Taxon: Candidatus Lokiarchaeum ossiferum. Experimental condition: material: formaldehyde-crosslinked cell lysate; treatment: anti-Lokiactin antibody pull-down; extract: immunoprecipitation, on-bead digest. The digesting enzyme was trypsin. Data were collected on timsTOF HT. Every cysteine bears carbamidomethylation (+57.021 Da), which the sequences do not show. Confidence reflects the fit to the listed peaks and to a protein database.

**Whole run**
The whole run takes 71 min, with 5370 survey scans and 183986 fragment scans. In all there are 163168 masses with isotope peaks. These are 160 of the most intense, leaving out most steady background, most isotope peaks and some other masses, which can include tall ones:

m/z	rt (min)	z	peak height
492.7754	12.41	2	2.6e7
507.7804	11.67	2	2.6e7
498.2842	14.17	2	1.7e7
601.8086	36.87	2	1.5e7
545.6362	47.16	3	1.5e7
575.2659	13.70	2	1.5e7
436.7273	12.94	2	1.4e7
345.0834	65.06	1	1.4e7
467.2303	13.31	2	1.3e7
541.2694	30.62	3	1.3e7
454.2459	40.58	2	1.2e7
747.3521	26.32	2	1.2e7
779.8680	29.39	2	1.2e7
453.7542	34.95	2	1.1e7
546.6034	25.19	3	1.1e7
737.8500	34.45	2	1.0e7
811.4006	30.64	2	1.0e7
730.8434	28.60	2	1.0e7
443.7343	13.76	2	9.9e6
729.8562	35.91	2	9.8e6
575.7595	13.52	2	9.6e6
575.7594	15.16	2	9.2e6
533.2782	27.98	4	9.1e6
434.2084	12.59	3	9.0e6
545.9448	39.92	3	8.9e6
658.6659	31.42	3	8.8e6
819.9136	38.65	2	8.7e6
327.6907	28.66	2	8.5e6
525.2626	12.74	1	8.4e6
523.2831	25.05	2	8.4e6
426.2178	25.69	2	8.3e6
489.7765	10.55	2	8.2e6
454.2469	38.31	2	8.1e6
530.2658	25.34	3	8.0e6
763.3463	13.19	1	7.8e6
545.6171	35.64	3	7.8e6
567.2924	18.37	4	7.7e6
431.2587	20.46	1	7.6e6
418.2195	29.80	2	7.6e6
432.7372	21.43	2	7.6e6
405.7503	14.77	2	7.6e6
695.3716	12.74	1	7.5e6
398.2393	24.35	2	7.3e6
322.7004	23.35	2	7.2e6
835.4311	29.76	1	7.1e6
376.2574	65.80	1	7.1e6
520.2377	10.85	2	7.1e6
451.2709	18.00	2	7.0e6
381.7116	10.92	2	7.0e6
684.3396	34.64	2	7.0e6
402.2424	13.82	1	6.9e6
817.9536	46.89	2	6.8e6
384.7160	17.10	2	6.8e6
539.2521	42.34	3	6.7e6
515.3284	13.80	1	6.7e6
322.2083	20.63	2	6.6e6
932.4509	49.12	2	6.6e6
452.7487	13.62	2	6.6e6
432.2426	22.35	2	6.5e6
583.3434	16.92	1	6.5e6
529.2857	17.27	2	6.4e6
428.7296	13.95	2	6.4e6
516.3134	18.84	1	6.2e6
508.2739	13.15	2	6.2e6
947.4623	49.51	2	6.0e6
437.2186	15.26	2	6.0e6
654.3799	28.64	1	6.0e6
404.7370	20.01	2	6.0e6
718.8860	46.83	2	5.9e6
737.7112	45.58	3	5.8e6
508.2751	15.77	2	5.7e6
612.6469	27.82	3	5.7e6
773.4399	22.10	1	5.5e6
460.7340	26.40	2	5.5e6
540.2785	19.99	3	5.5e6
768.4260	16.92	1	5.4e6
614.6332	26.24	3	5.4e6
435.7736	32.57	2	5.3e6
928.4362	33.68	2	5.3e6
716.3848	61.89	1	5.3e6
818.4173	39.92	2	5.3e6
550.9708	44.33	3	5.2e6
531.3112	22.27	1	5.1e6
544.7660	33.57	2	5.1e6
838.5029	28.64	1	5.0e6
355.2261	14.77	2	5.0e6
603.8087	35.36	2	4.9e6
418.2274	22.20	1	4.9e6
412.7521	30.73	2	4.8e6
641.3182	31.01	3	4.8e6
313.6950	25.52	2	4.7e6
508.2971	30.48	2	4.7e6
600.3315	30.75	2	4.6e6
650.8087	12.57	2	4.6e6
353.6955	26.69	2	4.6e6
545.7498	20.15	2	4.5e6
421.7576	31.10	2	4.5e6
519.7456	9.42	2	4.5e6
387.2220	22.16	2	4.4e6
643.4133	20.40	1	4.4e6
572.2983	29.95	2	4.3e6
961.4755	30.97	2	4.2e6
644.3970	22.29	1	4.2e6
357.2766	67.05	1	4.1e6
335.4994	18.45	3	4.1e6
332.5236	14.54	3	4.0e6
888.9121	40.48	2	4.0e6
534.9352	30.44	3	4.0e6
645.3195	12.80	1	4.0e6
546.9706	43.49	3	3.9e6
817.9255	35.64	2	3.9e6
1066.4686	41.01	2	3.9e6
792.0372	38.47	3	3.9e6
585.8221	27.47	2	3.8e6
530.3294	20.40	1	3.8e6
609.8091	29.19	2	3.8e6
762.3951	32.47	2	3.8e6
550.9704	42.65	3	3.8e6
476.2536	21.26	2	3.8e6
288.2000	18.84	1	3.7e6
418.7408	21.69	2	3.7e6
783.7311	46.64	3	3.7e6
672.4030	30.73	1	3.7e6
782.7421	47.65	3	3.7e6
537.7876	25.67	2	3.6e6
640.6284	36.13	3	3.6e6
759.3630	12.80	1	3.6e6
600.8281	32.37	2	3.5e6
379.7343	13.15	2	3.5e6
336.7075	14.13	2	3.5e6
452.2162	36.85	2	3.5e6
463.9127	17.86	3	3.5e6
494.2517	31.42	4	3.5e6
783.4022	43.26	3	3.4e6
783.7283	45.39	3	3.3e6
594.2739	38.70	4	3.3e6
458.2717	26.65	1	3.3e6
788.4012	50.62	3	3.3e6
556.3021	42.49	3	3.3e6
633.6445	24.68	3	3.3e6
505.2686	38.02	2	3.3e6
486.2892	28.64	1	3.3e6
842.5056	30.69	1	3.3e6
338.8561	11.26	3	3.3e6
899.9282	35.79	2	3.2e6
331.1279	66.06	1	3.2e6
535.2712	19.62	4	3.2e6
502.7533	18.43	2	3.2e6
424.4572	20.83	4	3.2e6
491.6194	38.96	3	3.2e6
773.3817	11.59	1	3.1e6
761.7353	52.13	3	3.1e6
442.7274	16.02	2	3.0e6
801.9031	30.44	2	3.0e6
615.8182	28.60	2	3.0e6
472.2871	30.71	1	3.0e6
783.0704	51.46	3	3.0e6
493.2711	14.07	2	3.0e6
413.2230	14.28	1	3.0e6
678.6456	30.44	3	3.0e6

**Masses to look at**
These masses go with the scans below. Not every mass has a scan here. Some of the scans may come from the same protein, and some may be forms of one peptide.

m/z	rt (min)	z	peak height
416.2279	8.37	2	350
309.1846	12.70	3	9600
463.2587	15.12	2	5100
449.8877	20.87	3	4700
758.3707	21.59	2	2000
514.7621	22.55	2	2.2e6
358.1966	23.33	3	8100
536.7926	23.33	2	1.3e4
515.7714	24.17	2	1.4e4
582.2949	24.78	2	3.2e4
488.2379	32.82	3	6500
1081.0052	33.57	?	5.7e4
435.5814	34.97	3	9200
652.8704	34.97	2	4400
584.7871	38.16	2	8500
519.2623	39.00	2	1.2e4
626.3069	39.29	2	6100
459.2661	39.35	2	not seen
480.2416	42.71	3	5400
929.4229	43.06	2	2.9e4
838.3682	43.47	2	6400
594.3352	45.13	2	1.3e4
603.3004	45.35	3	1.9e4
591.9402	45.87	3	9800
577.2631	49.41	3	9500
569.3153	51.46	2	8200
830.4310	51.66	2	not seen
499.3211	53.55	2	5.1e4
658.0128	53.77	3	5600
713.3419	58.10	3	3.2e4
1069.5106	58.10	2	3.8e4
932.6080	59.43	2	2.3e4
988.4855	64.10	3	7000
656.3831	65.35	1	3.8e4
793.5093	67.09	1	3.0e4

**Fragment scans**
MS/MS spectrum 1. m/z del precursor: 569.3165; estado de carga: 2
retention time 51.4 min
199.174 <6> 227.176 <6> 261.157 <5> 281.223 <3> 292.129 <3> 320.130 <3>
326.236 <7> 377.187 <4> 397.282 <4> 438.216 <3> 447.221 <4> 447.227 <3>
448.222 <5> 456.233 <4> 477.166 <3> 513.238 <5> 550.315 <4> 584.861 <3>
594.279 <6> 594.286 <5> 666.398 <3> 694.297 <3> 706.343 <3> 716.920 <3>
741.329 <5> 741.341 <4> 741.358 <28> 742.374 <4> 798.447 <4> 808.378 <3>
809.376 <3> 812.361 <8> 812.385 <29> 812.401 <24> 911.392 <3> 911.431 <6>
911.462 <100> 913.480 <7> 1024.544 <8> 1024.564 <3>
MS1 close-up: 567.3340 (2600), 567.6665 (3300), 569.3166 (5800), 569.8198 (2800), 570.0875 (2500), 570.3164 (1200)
Possible identities:
1. IIVAFFADGGK (prob. 0.99)
Annotated peaks:
- 911.46: y9
- 741.36: y7
- 812.40: y8
- 1024.54: y10
- 227.18: b2
- 594.29: y6
- 261.16: y3
- 397.28: b4
- 447.22: y5
- 456.23: y9++
- 447.23: y9-H2O++

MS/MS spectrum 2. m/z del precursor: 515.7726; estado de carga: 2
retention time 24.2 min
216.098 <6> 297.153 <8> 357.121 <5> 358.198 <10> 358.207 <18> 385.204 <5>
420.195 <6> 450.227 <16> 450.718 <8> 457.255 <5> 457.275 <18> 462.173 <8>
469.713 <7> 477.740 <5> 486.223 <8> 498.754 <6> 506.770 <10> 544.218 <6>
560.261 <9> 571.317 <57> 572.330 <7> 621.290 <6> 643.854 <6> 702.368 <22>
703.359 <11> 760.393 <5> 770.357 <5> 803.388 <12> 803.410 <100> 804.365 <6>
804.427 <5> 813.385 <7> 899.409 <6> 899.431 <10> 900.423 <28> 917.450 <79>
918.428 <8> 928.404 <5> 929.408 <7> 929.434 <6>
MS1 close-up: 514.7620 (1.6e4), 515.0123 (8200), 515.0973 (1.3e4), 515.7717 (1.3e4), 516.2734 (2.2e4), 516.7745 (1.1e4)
Possible identities:
1. INTMNVNPK (prob. 0.99)
Annotated peaks:
- 803.41: y7
- 917.45: y8
- 571.32: y5
- 900.42: y8-NH3
- 702.37: y6
- 358.21: y3
- 457.28: y4
- 450.23: y8-H2O++
- 899.43: y8-H2O
- 506.77: precursor-H2O++
- 450.72: y8-NH3++
- 216.10: int. NT
- 770.36: b7-NH3

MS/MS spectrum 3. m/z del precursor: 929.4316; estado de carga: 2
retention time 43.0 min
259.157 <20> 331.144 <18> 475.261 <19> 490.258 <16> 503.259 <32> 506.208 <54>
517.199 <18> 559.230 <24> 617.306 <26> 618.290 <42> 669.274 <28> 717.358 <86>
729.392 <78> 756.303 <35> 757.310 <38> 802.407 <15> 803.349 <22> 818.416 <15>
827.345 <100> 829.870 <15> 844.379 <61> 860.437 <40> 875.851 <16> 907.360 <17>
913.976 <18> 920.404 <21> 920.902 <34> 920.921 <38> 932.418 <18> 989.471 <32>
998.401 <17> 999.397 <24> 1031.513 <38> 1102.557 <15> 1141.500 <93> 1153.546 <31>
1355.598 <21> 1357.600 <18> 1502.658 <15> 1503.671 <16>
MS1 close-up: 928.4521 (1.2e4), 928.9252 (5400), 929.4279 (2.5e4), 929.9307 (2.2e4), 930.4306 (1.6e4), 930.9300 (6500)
Possible identities:
1. AVGQFDVTNVASYEDDK (prob. 0.99)
Annotated peaks:
- 827.35: y7
- 1141.50: y10
- 717.36: b7
- 844.38: y15++
- 506.21: y4
- 618.29: b6
- 1031.51: b10
- 920.92: precursor-NH3++
- 756.30: y6
- 503.26: b5
- 669.27: y5
- 1355.60: y12
- 1503.67: y13 iso1
- 1502.66: y13
- 1102.56: b11
- 818.42: b8

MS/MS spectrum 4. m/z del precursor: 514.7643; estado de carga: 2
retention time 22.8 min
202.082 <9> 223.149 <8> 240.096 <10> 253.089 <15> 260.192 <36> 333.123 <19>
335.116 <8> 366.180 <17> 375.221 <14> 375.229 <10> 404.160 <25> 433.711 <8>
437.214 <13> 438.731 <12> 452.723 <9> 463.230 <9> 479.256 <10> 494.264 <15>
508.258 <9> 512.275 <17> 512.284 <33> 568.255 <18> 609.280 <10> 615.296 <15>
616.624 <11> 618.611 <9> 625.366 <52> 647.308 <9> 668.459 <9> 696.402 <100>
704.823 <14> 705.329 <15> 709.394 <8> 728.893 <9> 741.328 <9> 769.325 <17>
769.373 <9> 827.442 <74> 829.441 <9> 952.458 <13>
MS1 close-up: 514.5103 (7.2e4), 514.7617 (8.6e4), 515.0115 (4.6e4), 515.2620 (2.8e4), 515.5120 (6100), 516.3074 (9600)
Possible identities:
1. SNMAIHDIK (prob. 0.99)
Annotated peaks:
- 696.40: y6
- 827.44: y7
- 625.37: y5
- 260.19: y2
- 512.28: y4
- 404.16: b4
- 333.12: b3
- 769.33: b7
- 494.26: y4-H2O
- 375.22: y3
- 437.21: int. AIHD
- 202.08: b2

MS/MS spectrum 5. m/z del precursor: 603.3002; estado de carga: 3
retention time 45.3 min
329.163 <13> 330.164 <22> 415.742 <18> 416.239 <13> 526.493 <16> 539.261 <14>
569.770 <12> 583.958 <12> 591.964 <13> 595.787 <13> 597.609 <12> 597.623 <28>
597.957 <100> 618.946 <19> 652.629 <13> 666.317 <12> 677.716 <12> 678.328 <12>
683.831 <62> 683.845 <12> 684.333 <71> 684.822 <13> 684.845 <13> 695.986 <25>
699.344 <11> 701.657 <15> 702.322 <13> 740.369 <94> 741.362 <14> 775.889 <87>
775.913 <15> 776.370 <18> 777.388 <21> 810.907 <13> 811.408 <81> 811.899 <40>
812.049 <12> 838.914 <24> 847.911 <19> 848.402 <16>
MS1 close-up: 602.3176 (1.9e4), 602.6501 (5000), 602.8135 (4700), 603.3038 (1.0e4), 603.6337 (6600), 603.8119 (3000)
Possible identities:
1. WAAIYEEDVRAELDK (prob. 0.90)
Annotated peaks:
- 740.37: y12++
- 775.89: y13++
- 811.41: y14++
- 684.33: y11++ iso1
- 683.83: y11++
- 597.62: precursor-NH3+++
- 415.74: y7++
- 329.16: b3

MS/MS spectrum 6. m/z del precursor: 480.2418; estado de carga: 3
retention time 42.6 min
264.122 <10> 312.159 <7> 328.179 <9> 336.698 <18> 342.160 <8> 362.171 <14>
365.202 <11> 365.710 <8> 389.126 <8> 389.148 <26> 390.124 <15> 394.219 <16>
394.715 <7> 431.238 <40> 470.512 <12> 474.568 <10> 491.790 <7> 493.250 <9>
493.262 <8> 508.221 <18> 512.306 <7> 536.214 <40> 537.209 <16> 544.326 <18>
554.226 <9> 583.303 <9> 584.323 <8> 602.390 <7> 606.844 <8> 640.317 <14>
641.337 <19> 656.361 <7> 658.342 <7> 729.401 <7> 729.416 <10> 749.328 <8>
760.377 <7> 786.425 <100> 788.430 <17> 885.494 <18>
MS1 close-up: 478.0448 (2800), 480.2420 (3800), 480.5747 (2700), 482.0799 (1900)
Possible identities:
1. QYDFVGGQLHFK (prob. 0.99)
Annotated peaks:
- 786.43: y7
- 431.24: y3
- 536.21: b4-H2O
- 389.15: b3-H2O
- 544.33: y4
- 336.70: y5++
- 885.49: y8
- 537.21: b4-NH3
- 390.12: b3-NH3
- 362.17: int. DFV
- 365.20: y6++
- 474.57: precursor-NH3+++
- 554.23: b4
- 328.18: y5-NH3++
- 749.33: b7-H2O
- 729.40: y6

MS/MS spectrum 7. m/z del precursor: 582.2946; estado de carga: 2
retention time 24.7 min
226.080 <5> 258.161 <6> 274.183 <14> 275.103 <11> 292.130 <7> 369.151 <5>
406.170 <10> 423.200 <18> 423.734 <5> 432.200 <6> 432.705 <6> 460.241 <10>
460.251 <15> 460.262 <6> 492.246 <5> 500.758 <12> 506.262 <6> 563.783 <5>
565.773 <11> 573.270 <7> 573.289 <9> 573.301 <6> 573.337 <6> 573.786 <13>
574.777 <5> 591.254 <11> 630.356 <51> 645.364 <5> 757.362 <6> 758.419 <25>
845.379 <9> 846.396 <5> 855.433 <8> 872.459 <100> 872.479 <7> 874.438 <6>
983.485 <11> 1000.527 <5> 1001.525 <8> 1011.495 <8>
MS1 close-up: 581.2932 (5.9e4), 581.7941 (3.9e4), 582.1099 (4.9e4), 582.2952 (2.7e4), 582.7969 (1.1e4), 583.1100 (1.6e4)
Possible identities:
1. YQNQGIADVR (prob. 0.99)
Annotated peaks:
- 872.46: y8
- 630.36: y6
- 758.42: y7
- 460.25: y4
- 274.18: y2
- 573.79: precursor-NH3++
- 500.76: y9++
- 275.10: b2-NH3
- 983.49: y9-NH3
- 591.25: b5
- 406.17: b3
- 573.29: precursor-H2O++
- 855.43: y8-NH3
- 292.13: b2
- 573.34: y5
- 757.36: b7-H2O
- 1000.53: y9
- 492.25: y9-NH3++

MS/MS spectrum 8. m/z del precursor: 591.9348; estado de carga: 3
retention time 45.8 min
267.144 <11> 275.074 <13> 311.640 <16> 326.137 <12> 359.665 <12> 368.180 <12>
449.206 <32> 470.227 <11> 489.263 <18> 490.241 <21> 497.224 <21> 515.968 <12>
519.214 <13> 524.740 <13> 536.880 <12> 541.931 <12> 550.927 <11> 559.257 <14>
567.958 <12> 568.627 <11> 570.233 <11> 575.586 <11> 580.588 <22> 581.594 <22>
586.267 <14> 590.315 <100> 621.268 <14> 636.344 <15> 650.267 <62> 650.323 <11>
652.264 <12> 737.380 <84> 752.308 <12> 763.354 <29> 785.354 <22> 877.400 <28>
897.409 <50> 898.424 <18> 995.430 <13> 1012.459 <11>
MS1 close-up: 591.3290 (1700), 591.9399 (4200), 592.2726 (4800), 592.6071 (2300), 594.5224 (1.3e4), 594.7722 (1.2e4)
Possible identities:
1. GREFCLNCFTNDLK (prob. 0.99)
Annotated peaks:
- 590.32: y5
- 737.38: y6
- 650.27: b5
- 897.41: y7
- 449.21: y7++
- 763.35: b6
- 877.40: b7
- 490.24: b4
- 497.22: y8-H2O++
- 489.26: y4
- 586.27: precursor-NH3+++
- 519.21: b8++

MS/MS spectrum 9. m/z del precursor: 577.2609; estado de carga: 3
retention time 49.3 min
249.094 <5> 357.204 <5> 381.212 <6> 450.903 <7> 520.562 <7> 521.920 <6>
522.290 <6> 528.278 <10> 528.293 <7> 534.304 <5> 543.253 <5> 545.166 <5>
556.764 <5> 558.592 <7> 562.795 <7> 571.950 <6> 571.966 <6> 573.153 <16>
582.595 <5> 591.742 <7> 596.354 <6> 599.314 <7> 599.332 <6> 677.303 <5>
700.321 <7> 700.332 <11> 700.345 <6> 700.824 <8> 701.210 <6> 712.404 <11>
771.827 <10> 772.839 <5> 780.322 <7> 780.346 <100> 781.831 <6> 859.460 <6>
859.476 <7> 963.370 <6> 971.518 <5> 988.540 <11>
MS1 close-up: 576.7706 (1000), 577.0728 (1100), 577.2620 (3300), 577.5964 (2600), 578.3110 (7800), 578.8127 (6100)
Possible identities:
1. GICCDHQFIAFFSK (prob. 0.99)
Annotated peaks:
- 780.35: y12++
- 573.15: int. CCDH
- 712.40: y6
- 700.33: y11++
- 771.83: y12-NH3++
- 528.28: y4
- 859.48: y7
- 520.56: y12+++
- 599.31: y5
- 562.80: y9++
- 381.21: y3

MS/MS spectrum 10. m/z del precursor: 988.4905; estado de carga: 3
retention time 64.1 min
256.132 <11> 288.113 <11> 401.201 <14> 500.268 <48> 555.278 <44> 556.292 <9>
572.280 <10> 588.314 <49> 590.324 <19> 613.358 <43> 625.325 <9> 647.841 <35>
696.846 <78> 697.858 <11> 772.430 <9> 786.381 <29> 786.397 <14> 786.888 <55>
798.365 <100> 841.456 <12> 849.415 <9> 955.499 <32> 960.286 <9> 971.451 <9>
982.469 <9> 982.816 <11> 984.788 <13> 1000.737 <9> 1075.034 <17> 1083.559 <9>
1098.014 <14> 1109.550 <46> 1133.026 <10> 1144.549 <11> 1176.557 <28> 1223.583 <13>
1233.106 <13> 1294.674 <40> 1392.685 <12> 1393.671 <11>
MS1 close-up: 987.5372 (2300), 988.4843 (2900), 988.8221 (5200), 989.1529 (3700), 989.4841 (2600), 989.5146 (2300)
Possible identities:
1. TDALVISAQNDVENTPWPTIPFDYEK (prob. 0.60)
Annotated peaks:
- 798.37: y6
- 696.85: y11++
- 500.27: b5
- 1109.55: y9
- 555.28: y9++
- 613.36: b6
- 401.20: b4
- 1223.58: y21-H2O++
- 1392.69: y11
- 982.82: precursor-NH3+++
- 982.47: precursor-H2O+++

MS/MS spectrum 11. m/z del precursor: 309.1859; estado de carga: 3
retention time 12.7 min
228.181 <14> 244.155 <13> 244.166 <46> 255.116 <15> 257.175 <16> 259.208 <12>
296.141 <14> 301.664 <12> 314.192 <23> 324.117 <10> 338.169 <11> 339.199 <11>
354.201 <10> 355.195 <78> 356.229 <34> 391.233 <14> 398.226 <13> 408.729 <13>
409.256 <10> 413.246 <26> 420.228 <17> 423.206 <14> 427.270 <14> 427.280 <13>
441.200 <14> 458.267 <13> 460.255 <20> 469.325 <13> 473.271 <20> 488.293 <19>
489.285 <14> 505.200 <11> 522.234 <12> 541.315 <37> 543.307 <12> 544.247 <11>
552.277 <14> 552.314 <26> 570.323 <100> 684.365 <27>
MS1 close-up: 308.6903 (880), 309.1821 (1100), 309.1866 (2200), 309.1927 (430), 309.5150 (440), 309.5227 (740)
Possible identities:
1. IKNPTQPK (prob. 0.80)
Annotated peaks:
- 570.32: y5
- 355.20: y3-NH3
- 244.17: y2
- 356.23: b3
- 684.37: y6
- 552.31: y5-H2O
- 473.27: y4
- 398.23: y7-NH3++
- 339.20: b3-NH3

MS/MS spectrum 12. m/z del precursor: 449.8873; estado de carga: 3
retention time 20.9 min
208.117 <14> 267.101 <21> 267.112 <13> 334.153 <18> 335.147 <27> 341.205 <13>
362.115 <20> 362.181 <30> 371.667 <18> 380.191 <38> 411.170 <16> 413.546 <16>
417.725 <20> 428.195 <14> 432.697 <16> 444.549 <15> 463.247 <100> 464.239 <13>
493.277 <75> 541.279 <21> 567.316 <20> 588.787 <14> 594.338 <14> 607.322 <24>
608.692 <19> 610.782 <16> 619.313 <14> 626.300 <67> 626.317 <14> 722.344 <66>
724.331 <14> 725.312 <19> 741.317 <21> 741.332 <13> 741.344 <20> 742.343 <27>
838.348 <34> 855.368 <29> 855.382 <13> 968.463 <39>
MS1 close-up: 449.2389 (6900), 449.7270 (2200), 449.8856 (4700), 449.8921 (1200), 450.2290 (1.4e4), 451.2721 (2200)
Possible identities:
1. HEILNDYCRK (prob. 0.99)
Annotated peaks:
- 463.25: y3
- 493.28: b4
- 626.30: y4
- 722.34: b6
- 968.46: y7
- 380.19: b3
- 838.35: y6-NH3
- 362.18: b3-H2O
- 607.32: b5
- 541.28: y8++
- 428.20: y6++
- 855.38: y6
- 741.33: y5
- 267.11: b2

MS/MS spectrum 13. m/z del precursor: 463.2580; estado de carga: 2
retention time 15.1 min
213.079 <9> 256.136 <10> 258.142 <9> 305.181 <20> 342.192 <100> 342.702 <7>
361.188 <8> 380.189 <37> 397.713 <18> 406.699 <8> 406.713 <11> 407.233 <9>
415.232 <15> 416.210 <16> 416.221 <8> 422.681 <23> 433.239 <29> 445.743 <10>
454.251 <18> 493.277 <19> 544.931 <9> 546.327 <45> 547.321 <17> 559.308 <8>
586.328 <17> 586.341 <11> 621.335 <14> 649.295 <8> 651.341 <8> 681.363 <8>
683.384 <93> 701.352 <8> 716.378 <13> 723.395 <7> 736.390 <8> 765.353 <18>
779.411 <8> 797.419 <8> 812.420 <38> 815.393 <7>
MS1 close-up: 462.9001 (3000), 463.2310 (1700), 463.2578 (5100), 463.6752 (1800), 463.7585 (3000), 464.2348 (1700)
Possible identities:
1. LEHIQTGK (prob. 0.99)
Annotated peaks:
- 342.19: y6++
- 683.38: y6
- 546.33: y5
- 812.42: y7
- 380.19: b3
- 433.24: y4
- 305.18: y3
- 493.28: b4
- 397.71: y7-H2O++
- 454.25: precursor-H2O++
- 416.21: y4-NH3
- 415.23: y4-H2O
- 621.34: b5
- 406.71: y7++
- 779.41: b7

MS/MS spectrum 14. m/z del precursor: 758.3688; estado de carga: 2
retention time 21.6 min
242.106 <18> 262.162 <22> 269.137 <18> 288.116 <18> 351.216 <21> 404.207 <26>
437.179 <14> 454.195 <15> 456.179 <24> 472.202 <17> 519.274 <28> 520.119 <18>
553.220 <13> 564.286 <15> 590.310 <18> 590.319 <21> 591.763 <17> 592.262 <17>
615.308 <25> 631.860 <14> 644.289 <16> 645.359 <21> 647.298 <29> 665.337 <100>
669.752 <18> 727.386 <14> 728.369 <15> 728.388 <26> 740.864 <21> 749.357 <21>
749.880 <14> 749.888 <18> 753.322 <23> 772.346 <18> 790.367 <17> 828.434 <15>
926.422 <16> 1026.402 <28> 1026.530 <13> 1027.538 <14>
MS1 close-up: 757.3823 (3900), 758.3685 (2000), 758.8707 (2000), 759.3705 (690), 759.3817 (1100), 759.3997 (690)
Possible identities:
1. GETTTEAVHAATAEK (prob. 0.75)
Annotated peaks:
- 665.34: y13++
- 519.27: y5
- 749.36: precursor-H2O++
- 590.31: y6
- 288.12: b3
- 472.20: b5-H2O
- 926.42: b9
- 564.29: y11++
- 1027.54: y10 iso1
- 727.39: y7
- 1026.53: y10

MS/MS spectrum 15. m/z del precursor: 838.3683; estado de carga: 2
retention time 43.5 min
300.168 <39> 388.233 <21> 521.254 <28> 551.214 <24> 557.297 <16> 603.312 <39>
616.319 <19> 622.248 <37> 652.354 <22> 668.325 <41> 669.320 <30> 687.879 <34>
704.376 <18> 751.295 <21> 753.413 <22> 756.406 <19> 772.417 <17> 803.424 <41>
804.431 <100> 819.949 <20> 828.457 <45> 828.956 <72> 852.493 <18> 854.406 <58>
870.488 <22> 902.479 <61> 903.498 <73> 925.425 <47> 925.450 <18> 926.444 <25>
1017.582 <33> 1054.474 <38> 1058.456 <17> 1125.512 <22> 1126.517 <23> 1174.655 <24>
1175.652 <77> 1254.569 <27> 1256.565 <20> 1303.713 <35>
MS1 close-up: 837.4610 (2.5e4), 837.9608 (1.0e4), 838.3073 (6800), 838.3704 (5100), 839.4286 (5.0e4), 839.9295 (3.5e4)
Possible identities:
1. SGNYEAEAWFSSEAK (prob. 0.99)
Annotated peaks:
- 854.41: y7
- 668.33: y6
- 1054.47: y9
- 622.25: b6
- 521.25: y5
- 1254.57: y11
- 551.21: b5
- 1126.52: y10 iso1
- 1125.51: y10
- 751.30: b7
- 925.45: y8

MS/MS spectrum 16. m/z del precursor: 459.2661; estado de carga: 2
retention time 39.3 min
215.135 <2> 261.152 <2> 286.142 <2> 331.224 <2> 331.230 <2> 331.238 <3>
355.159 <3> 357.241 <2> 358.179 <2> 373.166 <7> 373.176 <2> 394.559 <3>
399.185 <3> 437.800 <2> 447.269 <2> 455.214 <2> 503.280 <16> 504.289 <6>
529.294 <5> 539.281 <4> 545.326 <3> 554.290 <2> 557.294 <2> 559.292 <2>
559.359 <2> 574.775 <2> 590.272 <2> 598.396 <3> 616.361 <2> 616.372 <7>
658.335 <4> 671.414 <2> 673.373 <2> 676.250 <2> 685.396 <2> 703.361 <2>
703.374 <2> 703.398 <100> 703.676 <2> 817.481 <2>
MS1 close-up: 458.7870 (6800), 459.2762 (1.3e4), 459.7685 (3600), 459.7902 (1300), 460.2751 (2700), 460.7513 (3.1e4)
Possible identities:
1. TISIGDLAK (prob. 0.90)
Annotated peaks:
- 703.40: y7
- 503.28: y5
- 373.17: int. SIGD
- 331.23: y3
- 215.14: b2
- 616.36: y6
- 685.40: y7-H2O

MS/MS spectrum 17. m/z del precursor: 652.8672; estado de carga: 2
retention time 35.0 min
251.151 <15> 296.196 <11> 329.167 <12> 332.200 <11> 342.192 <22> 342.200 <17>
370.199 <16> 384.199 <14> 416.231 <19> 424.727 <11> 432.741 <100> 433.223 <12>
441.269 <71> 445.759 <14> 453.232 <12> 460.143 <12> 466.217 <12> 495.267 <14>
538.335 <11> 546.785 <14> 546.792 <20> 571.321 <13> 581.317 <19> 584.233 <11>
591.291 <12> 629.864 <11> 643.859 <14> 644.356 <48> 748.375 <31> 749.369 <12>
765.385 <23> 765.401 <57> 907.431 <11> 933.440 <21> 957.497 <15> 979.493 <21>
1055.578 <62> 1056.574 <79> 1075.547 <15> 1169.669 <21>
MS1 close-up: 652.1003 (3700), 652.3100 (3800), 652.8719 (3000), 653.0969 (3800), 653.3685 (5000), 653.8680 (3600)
Possible identities:
1. VILDVPSSYRR (prob. 0.99)
Annotated peaks:
- 432.74: y7++
- 441.27: b4
- 765.40: y6
- 644.36: precursor-NH3++
- 748.38: y6-NH3
- 979.49: y8
- 546.79: y9++
- 581.32: y4
- 342.20: int. ILD
- 1075.55: y9-NH3
- 643.86: precursor-H2O++
- 591.29: int. PSSYR

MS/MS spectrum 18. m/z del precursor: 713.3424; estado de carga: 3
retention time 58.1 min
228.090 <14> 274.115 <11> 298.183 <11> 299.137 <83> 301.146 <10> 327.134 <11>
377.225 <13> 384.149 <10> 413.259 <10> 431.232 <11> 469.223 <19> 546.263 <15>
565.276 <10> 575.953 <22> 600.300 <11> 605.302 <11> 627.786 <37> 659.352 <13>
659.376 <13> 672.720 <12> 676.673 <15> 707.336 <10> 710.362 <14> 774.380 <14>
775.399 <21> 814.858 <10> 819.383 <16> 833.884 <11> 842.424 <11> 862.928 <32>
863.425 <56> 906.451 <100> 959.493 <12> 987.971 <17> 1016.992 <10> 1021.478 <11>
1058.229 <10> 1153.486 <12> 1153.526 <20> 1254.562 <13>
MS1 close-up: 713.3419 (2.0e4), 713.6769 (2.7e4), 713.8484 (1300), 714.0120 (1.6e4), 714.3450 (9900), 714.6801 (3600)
Possible identities:
1. YYSPLLFTSEYDLDFHK (prob. 0.99)
Annotated peaks:
- 906.45: y15++
- 299.14: a2
- 863.43: y14++ iso1
- 627.79: y10++
- 862.93: y14++
- 1153.53: y9
- 469.22: y7++
- 987.97: y16++
- 546.26: y4
- 774.38: y6
- 659.35: y5
- 1254.56: y10
- 659.38: int. PLLFTS
- 431.23: y3
- 327.13: b2
- 707.34: precursor-H2O+++

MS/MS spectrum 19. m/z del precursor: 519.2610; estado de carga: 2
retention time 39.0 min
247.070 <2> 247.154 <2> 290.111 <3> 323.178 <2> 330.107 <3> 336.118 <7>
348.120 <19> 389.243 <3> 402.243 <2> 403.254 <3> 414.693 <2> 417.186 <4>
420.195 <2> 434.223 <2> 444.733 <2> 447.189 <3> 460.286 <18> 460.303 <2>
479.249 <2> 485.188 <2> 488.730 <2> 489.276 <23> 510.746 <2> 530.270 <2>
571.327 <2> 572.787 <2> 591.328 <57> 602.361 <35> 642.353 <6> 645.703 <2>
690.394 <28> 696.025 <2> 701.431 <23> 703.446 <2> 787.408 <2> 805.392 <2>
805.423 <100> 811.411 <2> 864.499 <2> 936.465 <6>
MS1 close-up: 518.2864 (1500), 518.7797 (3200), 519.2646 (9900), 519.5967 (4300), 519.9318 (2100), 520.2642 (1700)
Possible identities:
1. TMDVMAITR (prob. 0.99)
Annotated peaks:
- 805.42: y7
- 591.33: y5
- 690.39: y6
- 348.12: b3
- 460.29: y4
- 936.47: y8
- 389.24: y3
- 330.11: b3-H2O
- 447.19: b4
- 787.41: y7-H2O
- 510.75: precursor-NH3++

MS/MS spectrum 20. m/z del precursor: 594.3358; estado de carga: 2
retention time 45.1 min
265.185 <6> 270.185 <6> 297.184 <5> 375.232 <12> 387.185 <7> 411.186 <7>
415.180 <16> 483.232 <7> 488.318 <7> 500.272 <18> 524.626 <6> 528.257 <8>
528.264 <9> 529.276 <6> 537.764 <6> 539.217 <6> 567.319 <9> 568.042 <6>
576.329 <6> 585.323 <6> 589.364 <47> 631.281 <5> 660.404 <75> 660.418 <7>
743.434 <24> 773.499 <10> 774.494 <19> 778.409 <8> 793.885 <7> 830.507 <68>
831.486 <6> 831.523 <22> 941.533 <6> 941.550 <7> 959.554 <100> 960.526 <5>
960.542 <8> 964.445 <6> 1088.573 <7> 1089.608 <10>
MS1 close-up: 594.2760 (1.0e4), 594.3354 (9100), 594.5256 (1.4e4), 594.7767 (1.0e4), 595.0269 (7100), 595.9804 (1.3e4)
Possible identities:
1. VEEGLATLISR (prob. 0.99)
Annotated peaks:
- 959.55: y9
- 660.40: y6
- 830.51: y8
- 589.36: y5
- 500.27: a5
- 415.18: b4
- 375.23: y3
- 773.50: y7
- 528.26: b5
- 488.32: y4
- 1088.57: y10
- 387.19: a4
- 941.53: y9-H2O
- 585.32: precursor-H2O++

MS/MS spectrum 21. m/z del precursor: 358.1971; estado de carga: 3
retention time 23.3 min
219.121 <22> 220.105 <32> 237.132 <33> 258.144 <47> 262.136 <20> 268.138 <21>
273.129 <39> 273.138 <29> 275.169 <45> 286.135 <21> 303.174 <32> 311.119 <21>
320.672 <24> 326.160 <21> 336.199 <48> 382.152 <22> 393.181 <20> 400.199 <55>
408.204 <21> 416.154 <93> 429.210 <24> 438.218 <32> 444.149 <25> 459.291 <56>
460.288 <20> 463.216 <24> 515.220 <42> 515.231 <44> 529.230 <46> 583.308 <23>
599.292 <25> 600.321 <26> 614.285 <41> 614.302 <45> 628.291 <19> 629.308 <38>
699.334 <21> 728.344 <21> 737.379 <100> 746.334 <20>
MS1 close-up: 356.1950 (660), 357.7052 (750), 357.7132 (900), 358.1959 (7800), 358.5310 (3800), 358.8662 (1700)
Possible identities:
1. VVHYDLAQK (prob. 0.90)
Annotated peaks:
- 737.38: y6
- 416.15: int. HYD
- 459.29: y4
- 336.20: b3
- 258.14: y2-NH3
- 275.17: y2
- 515.22: int. VHYD
- 614.29: b5
- 463.22: int. YDLA
- 429.21: y7-NH3++

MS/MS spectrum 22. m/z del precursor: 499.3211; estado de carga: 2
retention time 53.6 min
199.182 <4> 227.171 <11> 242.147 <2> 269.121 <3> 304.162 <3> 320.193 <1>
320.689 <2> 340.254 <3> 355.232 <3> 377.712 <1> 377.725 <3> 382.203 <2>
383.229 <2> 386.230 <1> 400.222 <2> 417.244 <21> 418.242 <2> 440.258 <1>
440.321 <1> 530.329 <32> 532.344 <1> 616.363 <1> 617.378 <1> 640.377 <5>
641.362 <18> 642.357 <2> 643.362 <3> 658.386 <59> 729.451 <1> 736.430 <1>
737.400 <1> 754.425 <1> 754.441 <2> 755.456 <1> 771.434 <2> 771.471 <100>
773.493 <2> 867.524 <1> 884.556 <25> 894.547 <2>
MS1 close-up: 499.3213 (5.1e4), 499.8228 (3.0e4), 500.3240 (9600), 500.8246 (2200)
Possible identities:
1. LLLQILER (prob. 0.99)
Annotated peaks:
- 771.47: y6
- 658.39: y5
- 530.33: y4
- 884.56: y7
- 417.24: y3
- 641.36: y5-NH3
- 227.17: b2
- 640.38: y5-H2O
- 199.18: a2
- 355.23: int. LLQ
- 304.16: y2
- 377.73: y6-NH3++
- 340.25: b3
- 320.69: y5-H2O++
- 754.44: y6-NH3
- 400.22: y3-NH3
- 867.52: y7-NH3

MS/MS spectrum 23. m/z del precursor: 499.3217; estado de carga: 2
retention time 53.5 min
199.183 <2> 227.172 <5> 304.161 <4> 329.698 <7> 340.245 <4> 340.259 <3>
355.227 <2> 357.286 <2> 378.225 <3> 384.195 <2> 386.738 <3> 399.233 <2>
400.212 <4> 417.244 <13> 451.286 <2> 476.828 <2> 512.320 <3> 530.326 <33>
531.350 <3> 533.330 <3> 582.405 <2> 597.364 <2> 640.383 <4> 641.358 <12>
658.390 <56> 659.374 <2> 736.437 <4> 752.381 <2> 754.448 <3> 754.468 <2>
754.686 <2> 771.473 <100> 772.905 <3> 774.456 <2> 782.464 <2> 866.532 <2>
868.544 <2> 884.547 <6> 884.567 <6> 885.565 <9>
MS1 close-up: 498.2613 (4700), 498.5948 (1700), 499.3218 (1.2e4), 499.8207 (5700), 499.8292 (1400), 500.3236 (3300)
The same precursor as scan 22 and at about the same time. Shared peaks include that scan's b2, b3, y2, y3, y4, y5, y6 and y7.
Possible identities:
1. LLLQILER (prob. 0.99)
Annotated peaks:
- 771.47: y6
- 658.39: y5
- 530.33: y4
- 417.24: y3
- 641.36: y5-NH3
- 329.70: y5++
- 884.55: y7
- 227.17: b2
- 640.38: y5-H2O
- 304.16: y2
- 400.21: y3-NH3
- 512.32: y4-H2O
- 340.26: b3
- 754.45: y6-NH3
- 199.18: a2
- 399.23: y3-H2O
- 866.53: y7-H2O
- 451.29: b4-NH3

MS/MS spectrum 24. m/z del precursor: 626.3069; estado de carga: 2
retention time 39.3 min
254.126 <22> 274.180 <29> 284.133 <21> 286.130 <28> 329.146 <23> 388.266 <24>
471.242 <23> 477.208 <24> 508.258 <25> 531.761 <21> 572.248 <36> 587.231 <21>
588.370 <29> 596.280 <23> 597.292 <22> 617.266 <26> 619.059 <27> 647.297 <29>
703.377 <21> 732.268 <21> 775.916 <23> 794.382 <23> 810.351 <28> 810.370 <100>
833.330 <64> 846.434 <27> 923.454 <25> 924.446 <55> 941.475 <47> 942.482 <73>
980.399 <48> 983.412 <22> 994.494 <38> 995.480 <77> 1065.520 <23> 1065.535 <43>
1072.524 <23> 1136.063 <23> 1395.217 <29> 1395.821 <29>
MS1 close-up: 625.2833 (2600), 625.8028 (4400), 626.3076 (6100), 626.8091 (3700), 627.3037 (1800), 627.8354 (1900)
Possible identities:
1. WAAIYEEDVR (prob. 0.99)
Annotated peaks:
- 810.37: y6
- 994.49: y8
- 647.30: y5
- 923.45: y7
- 1065.52: y9

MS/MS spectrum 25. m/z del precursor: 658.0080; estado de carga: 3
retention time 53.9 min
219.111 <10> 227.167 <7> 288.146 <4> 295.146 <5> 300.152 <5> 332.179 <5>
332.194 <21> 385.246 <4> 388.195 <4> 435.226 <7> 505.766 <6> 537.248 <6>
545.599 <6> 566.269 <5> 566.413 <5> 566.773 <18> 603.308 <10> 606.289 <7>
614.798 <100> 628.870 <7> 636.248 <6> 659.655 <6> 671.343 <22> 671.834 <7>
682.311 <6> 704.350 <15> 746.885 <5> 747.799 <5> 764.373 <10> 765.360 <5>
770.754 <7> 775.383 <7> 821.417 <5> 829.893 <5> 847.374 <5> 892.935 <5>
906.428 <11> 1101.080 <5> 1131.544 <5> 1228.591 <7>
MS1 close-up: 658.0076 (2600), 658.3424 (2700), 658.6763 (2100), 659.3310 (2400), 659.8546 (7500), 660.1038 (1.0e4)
Possible identities:
1. AFLIADLPPQMAYSAAHR (prob. 0.99)
Annotated peaks:
- 614.80: y11++
- 671.34: y12++
- 332.19: b3
- 704.35: y6
- 906.43: y8
- 219.11: b2
- 764.37: y14++
- 1228.59: y11
- 606.29: y11-NH3++
- 775.38: y7
- 1131.54: y10
- 295.15: y2-NH3
- 566.27: y10++
- 388.20: y7++

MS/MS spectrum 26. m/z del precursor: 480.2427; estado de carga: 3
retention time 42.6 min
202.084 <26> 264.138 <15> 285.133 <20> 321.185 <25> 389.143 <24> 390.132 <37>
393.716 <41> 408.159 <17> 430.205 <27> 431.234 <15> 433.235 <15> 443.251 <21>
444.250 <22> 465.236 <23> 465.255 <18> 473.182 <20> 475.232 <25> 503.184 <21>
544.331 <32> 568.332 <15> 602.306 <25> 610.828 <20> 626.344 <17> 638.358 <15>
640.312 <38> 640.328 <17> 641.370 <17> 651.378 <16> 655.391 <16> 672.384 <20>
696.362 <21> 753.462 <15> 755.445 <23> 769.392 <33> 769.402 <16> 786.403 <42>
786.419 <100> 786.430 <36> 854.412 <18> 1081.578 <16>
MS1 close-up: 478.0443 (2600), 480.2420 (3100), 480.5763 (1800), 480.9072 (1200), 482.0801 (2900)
Same precursor as scan 6 and at about the same time. The peaks in common include scan 6's y3, y4 and y7.
Possible identities:
1. QYDFVGGQLHFK (prob. 0.90)
Annotated peaks:
- 393.72: y7++
- 390.13: b3-NH3
- 786.43: y7
- 544.33: y4
- 389.14: b3-H2O
- 443.25: y8++
- 672.38: y5
- 769.40: y7-NH3
- 264.14: a2
- 431.23: y3

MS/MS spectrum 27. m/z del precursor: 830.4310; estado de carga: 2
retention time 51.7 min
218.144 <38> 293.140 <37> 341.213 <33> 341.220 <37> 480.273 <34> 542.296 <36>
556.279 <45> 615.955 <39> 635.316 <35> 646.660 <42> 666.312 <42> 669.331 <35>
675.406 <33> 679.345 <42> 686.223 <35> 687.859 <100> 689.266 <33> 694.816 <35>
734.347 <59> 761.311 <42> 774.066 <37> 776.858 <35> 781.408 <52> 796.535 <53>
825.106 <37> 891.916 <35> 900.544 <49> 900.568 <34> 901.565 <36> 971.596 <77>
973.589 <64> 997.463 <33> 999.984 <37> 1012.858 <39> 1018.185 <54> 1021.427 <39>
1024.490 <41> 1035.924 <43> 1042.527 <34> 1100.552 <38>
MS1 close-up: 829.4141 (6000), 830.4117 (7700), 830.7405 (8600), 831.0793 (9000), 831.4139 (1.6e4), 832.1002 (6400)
Possible identities:
1. VWCNEAGQLTGLLAK (prob. 0.60)
Annotated peaks:
- 687.86: y13++
- 971.60: y10
- 900.54: y9
- 679.35: y13-NH3++
- 542.30: y11-NH3++
- 689.27: b5

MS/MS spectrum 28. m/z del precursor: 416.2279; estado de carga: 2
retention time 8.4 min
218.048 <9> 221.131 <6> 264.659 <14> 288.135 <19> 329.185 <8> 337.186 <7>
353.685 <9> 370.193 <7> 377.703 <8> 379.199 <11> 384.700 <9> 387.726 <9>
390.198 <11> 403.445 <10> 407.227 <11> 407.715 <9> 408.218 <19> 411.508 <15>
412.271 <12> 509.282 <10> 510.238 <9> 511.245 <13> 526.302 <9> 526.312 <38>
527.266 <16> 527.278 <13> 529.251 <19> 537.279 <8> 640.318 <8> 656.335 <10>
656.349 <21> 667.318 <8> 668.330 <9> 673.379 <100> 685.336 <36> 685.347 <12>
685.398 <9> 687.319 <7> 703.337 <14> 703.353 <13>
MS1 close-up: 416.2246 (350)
Possible identities:
1. GTFNHKK (prob. 0.60)
Annotated peaks:
- 673.38: y5
- 526.31: y4
- 656.35: y5-NH3
- 288.14: b3-H2O
- 527.28: int. FNHK
- 412.27: y3
- 685.35: b6
- 407.23: precursor-H2O++
- 379.20: y6-NH3++
- 509.28: y4-NH3
- 407.72: precursor-NH3++
- 337.19: y5++

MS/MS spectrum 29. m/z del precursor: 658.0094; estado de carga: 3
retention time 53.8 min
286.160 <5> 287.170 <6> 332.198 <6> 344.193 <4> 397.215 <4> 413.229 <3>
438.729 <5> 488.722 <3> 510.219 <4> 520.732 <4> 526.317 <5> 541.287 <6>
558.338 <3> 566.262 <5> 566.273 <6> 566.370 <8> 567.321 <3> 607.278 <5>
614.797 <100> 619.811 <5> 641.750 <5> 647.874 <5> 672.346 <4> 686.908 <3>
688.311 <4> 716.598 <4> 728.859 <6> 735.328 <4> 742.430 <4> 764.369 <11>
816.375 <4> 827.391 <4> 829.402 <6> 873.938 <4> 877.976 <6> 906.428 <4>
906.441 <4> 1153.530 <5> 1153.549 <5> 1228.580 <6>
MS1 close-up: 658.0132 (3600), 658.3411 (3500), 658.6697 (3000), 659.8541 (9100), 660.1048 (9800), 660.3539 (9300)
The same precursor as scan 25 and at about the same time. Recurring here: scan 25's b3, y8, y10++, y11, y11++ and y14++.
Possible identities:
1. AFLIADLPPQMAYSAAHR (prob. 0.90)
Annotated peaks:
- 614.80: y11++
- 764.37: y14++
- 541.29: y5
- 566.27: y10++
- 728.86: y13++
- 332.20: b3
- 1228.58: y11
- 688.31: int. PPQMAY
- 906.43: y8

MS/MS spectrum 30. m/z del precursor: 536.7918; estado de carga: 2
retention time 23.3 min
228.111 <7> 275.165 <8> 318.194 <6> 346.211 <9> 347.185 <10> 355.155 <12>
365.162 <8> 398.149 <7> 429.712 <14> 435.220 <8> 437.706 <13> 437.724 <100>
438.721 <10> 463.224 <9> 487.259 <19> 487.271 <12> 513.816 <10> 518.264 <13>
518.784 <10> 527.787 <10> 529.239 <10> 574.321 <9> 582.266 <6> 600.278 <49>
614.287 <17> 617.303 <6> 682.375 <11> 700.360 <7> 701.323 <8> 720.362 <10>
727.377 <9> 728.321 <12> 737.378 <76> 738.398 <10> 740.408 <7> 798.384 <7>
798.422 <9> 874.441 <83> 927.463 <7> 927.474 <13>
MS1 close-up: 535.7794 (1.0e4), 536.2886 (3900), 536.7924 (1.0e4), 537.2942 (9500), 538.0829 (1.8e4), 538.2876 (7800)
Possible identities:
1. VVHYDLAQK (prob. 0.99)
Annotated peaks:
- 437.72: y7++
- 874.44: y7
- 737.38: y6
- 487.26: y8++
- 614.29: b5
- 527.79: precursor-H2O++
- 529.24: int. HYDL
- 720.36: y6-NH3
- 798.42: b7
- 346.21: y3
- 727.38: b6
- 574.32: y5
- 318.19: b3-H2O

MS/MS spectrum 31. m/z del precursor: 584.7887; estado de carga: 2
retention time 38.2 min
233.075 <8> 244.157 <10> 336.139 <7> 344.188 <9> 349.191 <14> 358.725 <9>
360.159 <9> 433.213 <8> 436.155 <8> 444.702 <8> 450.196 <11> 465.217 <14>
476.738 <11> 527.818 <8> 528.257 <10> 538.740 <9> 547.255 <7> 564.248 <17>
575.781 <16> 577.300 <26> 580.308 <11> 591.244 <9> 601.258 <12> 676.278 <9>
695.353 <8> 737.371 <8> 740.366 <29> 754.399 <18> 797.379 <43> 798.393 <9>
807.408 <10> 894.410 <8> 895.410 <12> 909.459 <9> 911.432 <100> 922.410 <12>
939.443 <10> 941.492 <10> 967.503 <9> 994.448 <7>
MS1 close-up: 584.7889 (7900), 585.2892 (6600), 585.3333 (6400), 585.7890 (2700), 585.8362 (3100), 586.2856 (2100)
Possible identities:
1. GSINGYIDMAK (prob. 0.99)
Annotated peaks:
- 911.43: y8
- 740.37: y6
- 577.30: y5
- 575.78: precursor-H2O++
- 349.19: y3
- 360.16: int. IDM
- 894.41: y8-NH3

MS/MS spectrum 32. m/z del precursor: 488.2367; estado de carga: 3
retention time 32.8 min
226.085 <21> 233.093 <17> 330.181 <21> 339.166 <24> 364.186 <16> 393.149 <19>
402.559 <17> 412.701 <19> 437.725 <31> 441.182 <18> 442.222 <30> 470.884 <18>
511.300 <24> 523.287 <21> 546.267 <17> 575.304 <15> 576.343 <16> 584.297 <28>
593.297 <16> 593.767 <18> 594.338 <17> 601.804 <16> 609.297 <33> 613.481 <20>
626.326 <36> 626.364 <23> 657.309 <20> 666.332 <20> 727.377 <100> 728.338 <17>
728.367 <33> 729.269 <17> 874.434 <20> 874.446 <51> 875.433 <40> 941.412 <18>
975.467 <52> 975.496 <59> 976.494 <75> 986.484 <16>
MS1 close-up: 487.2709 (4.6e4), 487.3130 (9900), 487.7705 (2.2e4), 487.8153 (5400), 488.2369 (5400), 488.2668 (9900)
Possible identities:
1. MENITFTDHAGVK (prob. 0.99)
Annotated peaks:
- 727.38: y7
- 975.50: y9
- 874.45: y8
- 626.33: y6
- 609.30: y6-NH3
- 437.73: y8++
- 511.30: y5
- 666.33: y12++
- 233.09: a2
- 601.80: y11++
- 593.30: y11-NH3++
- 364.19: y7++

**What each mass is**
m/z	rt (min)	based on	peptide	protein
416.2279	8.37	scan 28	GTFNHKK (uncertain)	PCI domain-containing protein (A0ABY6HV68), if the peptide is right
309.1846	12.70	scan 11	IKNPTQPK (uncertain)	CpXC domain-containing protein (A0ABY6HNJ2), if the peptide is right
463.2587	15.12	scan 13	LEHIQTGK	proteasome endopeptidase complex (A0ABY6HTB1)
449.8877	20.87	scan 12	HEILNDYCRK	Serine aminopeptidase S33 domain-containing protein (A0ABY6HVW9)
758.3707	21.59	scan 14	GETTTEAVHAATAEK (uncertain)	-
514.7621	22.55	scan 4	SNMAIHDIK	PCI domain-containing protein (A0ABY6HV68)
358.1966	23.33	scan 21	VVHYDLAQK	PCI domain-containing protein (A0ABY6HV68)
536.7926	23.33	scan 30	VVHYDLAQK	PCI domain-containing protein (A0ABY6HV68)
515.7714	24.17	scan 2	INTMNVNPK	PCI domain-containing protein (A0ABY6HV68)
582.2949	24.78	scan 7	YQNQGIADVR	Serine aminopeptidase S33 domain-containing protein (A0ABY6HVW9)
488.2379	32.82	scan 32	MENITFTDHAGVK	Serine aminopeptidase S33 domain-containing protein (A0ABY6HVW9)
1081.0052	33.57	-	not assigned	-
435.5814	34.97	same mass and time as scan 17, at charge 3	VILDVPSSYRR	PCI domain-containing protein (A0ABY6HV68)
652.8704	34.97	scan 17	VILDVPSSYRR	PCI domain-containing protein (A0ABY6HV68)
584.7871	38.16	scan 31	GSINGYIDMAK	PCI domain-containing protein (A0ABY6HV68)
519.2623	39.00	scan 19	TMDVMAITR	PCI domain-containing protein (A0ABY6HV68)
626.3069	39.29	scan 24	WAAIYEEDVR	CpXC domain-containing protein (A0ABY6HNJ2)
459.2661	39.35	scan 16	TISIGDLAK	PCI domain-containing protein (A0ABY6HV68)
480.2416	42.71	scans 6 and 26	QYDFVGGQLHFK	PCI domain-containing protein (A0ABY6HV68)
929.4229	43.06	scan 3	AVGQFDVTNVASYEDDK	PCI domain-containing protein (A0ABY6HV68)
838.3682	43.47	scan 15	SGNYEAEAWFSSEAK	PCI domain-containing protein (A0ABY6HV68)
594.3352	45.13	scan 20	VEEGLATLISR	PCI domain-containing protein (A0ABY6HV68)
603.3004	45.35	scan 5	WAAIYEEDVRAELDK	CpXC domain-containing protein (A0ABY6HNJ2)
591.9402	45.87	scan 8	GREFCLNCFTNDLK	PCI domain-containing protein (A0ABY6HV68)
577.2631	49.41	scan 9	GICCDHQFIAFFSK	CpXC domain-containing protein (A0ABY6HNJ2)
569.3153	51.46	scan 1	IIVAFFADGGK	PCI domain-containing protein (A0ABY6HV68)
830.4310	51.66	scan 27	VWCNEAGQLTGLLAK (uncertain)	PCI domain-containing protein (A0ABY6HV68), if the peptide is right
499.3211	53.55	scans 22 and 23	LLLQILER	CpXC domain-containing protein (A0ABY6HNJ2)
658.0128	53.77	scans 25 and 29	AFLIADLPPQMAYSAAHR	PCI domain-containing protein (A0ABY6HV68)
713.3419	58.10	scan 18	YYSPLLFTSEYDLDFHK	CpXC domain-containing protein (A0ABY6HNJ2)
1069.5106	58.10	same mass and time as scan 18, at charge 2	YYSPLLFTSEYDLDFHK	CpXC domain-containing protein (A0ABY6HNJ2)
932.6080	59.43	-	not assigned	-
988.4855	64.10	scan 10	TDALVISAQNDVENTPWPTIPFDYEK (uncertain)	CpXC domain-containing protein (A0ABY6HNJ2), if the peptide is right
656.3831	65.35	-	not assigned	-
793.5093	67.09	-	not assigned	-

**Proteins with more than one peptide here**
- Scans 1, 2, 3, 4, 6, 8, 15, 16, 17, 19, 20, 21, 25, 26, 29, 30 and 31: 14 peptides of PCI domain-containing protein (NEF87_003698, A0ABY6HV68). These scans cover residues 33-46, 172-180, 200-210, 290-298, 307-328, 371-382, 389-408, 453-461, 493-542 and 602-610 of its 697 residues. Scans 27 and 28 may belong here too.
- Scans 5, 9, 18, 22, 23 and 24: 5 peptides of CpXC domain-containing protein (NEF87_001368, A0ABY6HNJ2). These scans cover residues 42-55, 135-151, 220-234 and 247-254 of its 275 residues. Scans 10 and 11 may belong here too.
- Scans 7, 12 and 32: 3 peptides of Serine aminopeptidase S33 domain-containing protein (NEF87_003948, A0ABY6HVW9). These scans cover residues 1-13, 264-273 and 282-291 of its 305 residues.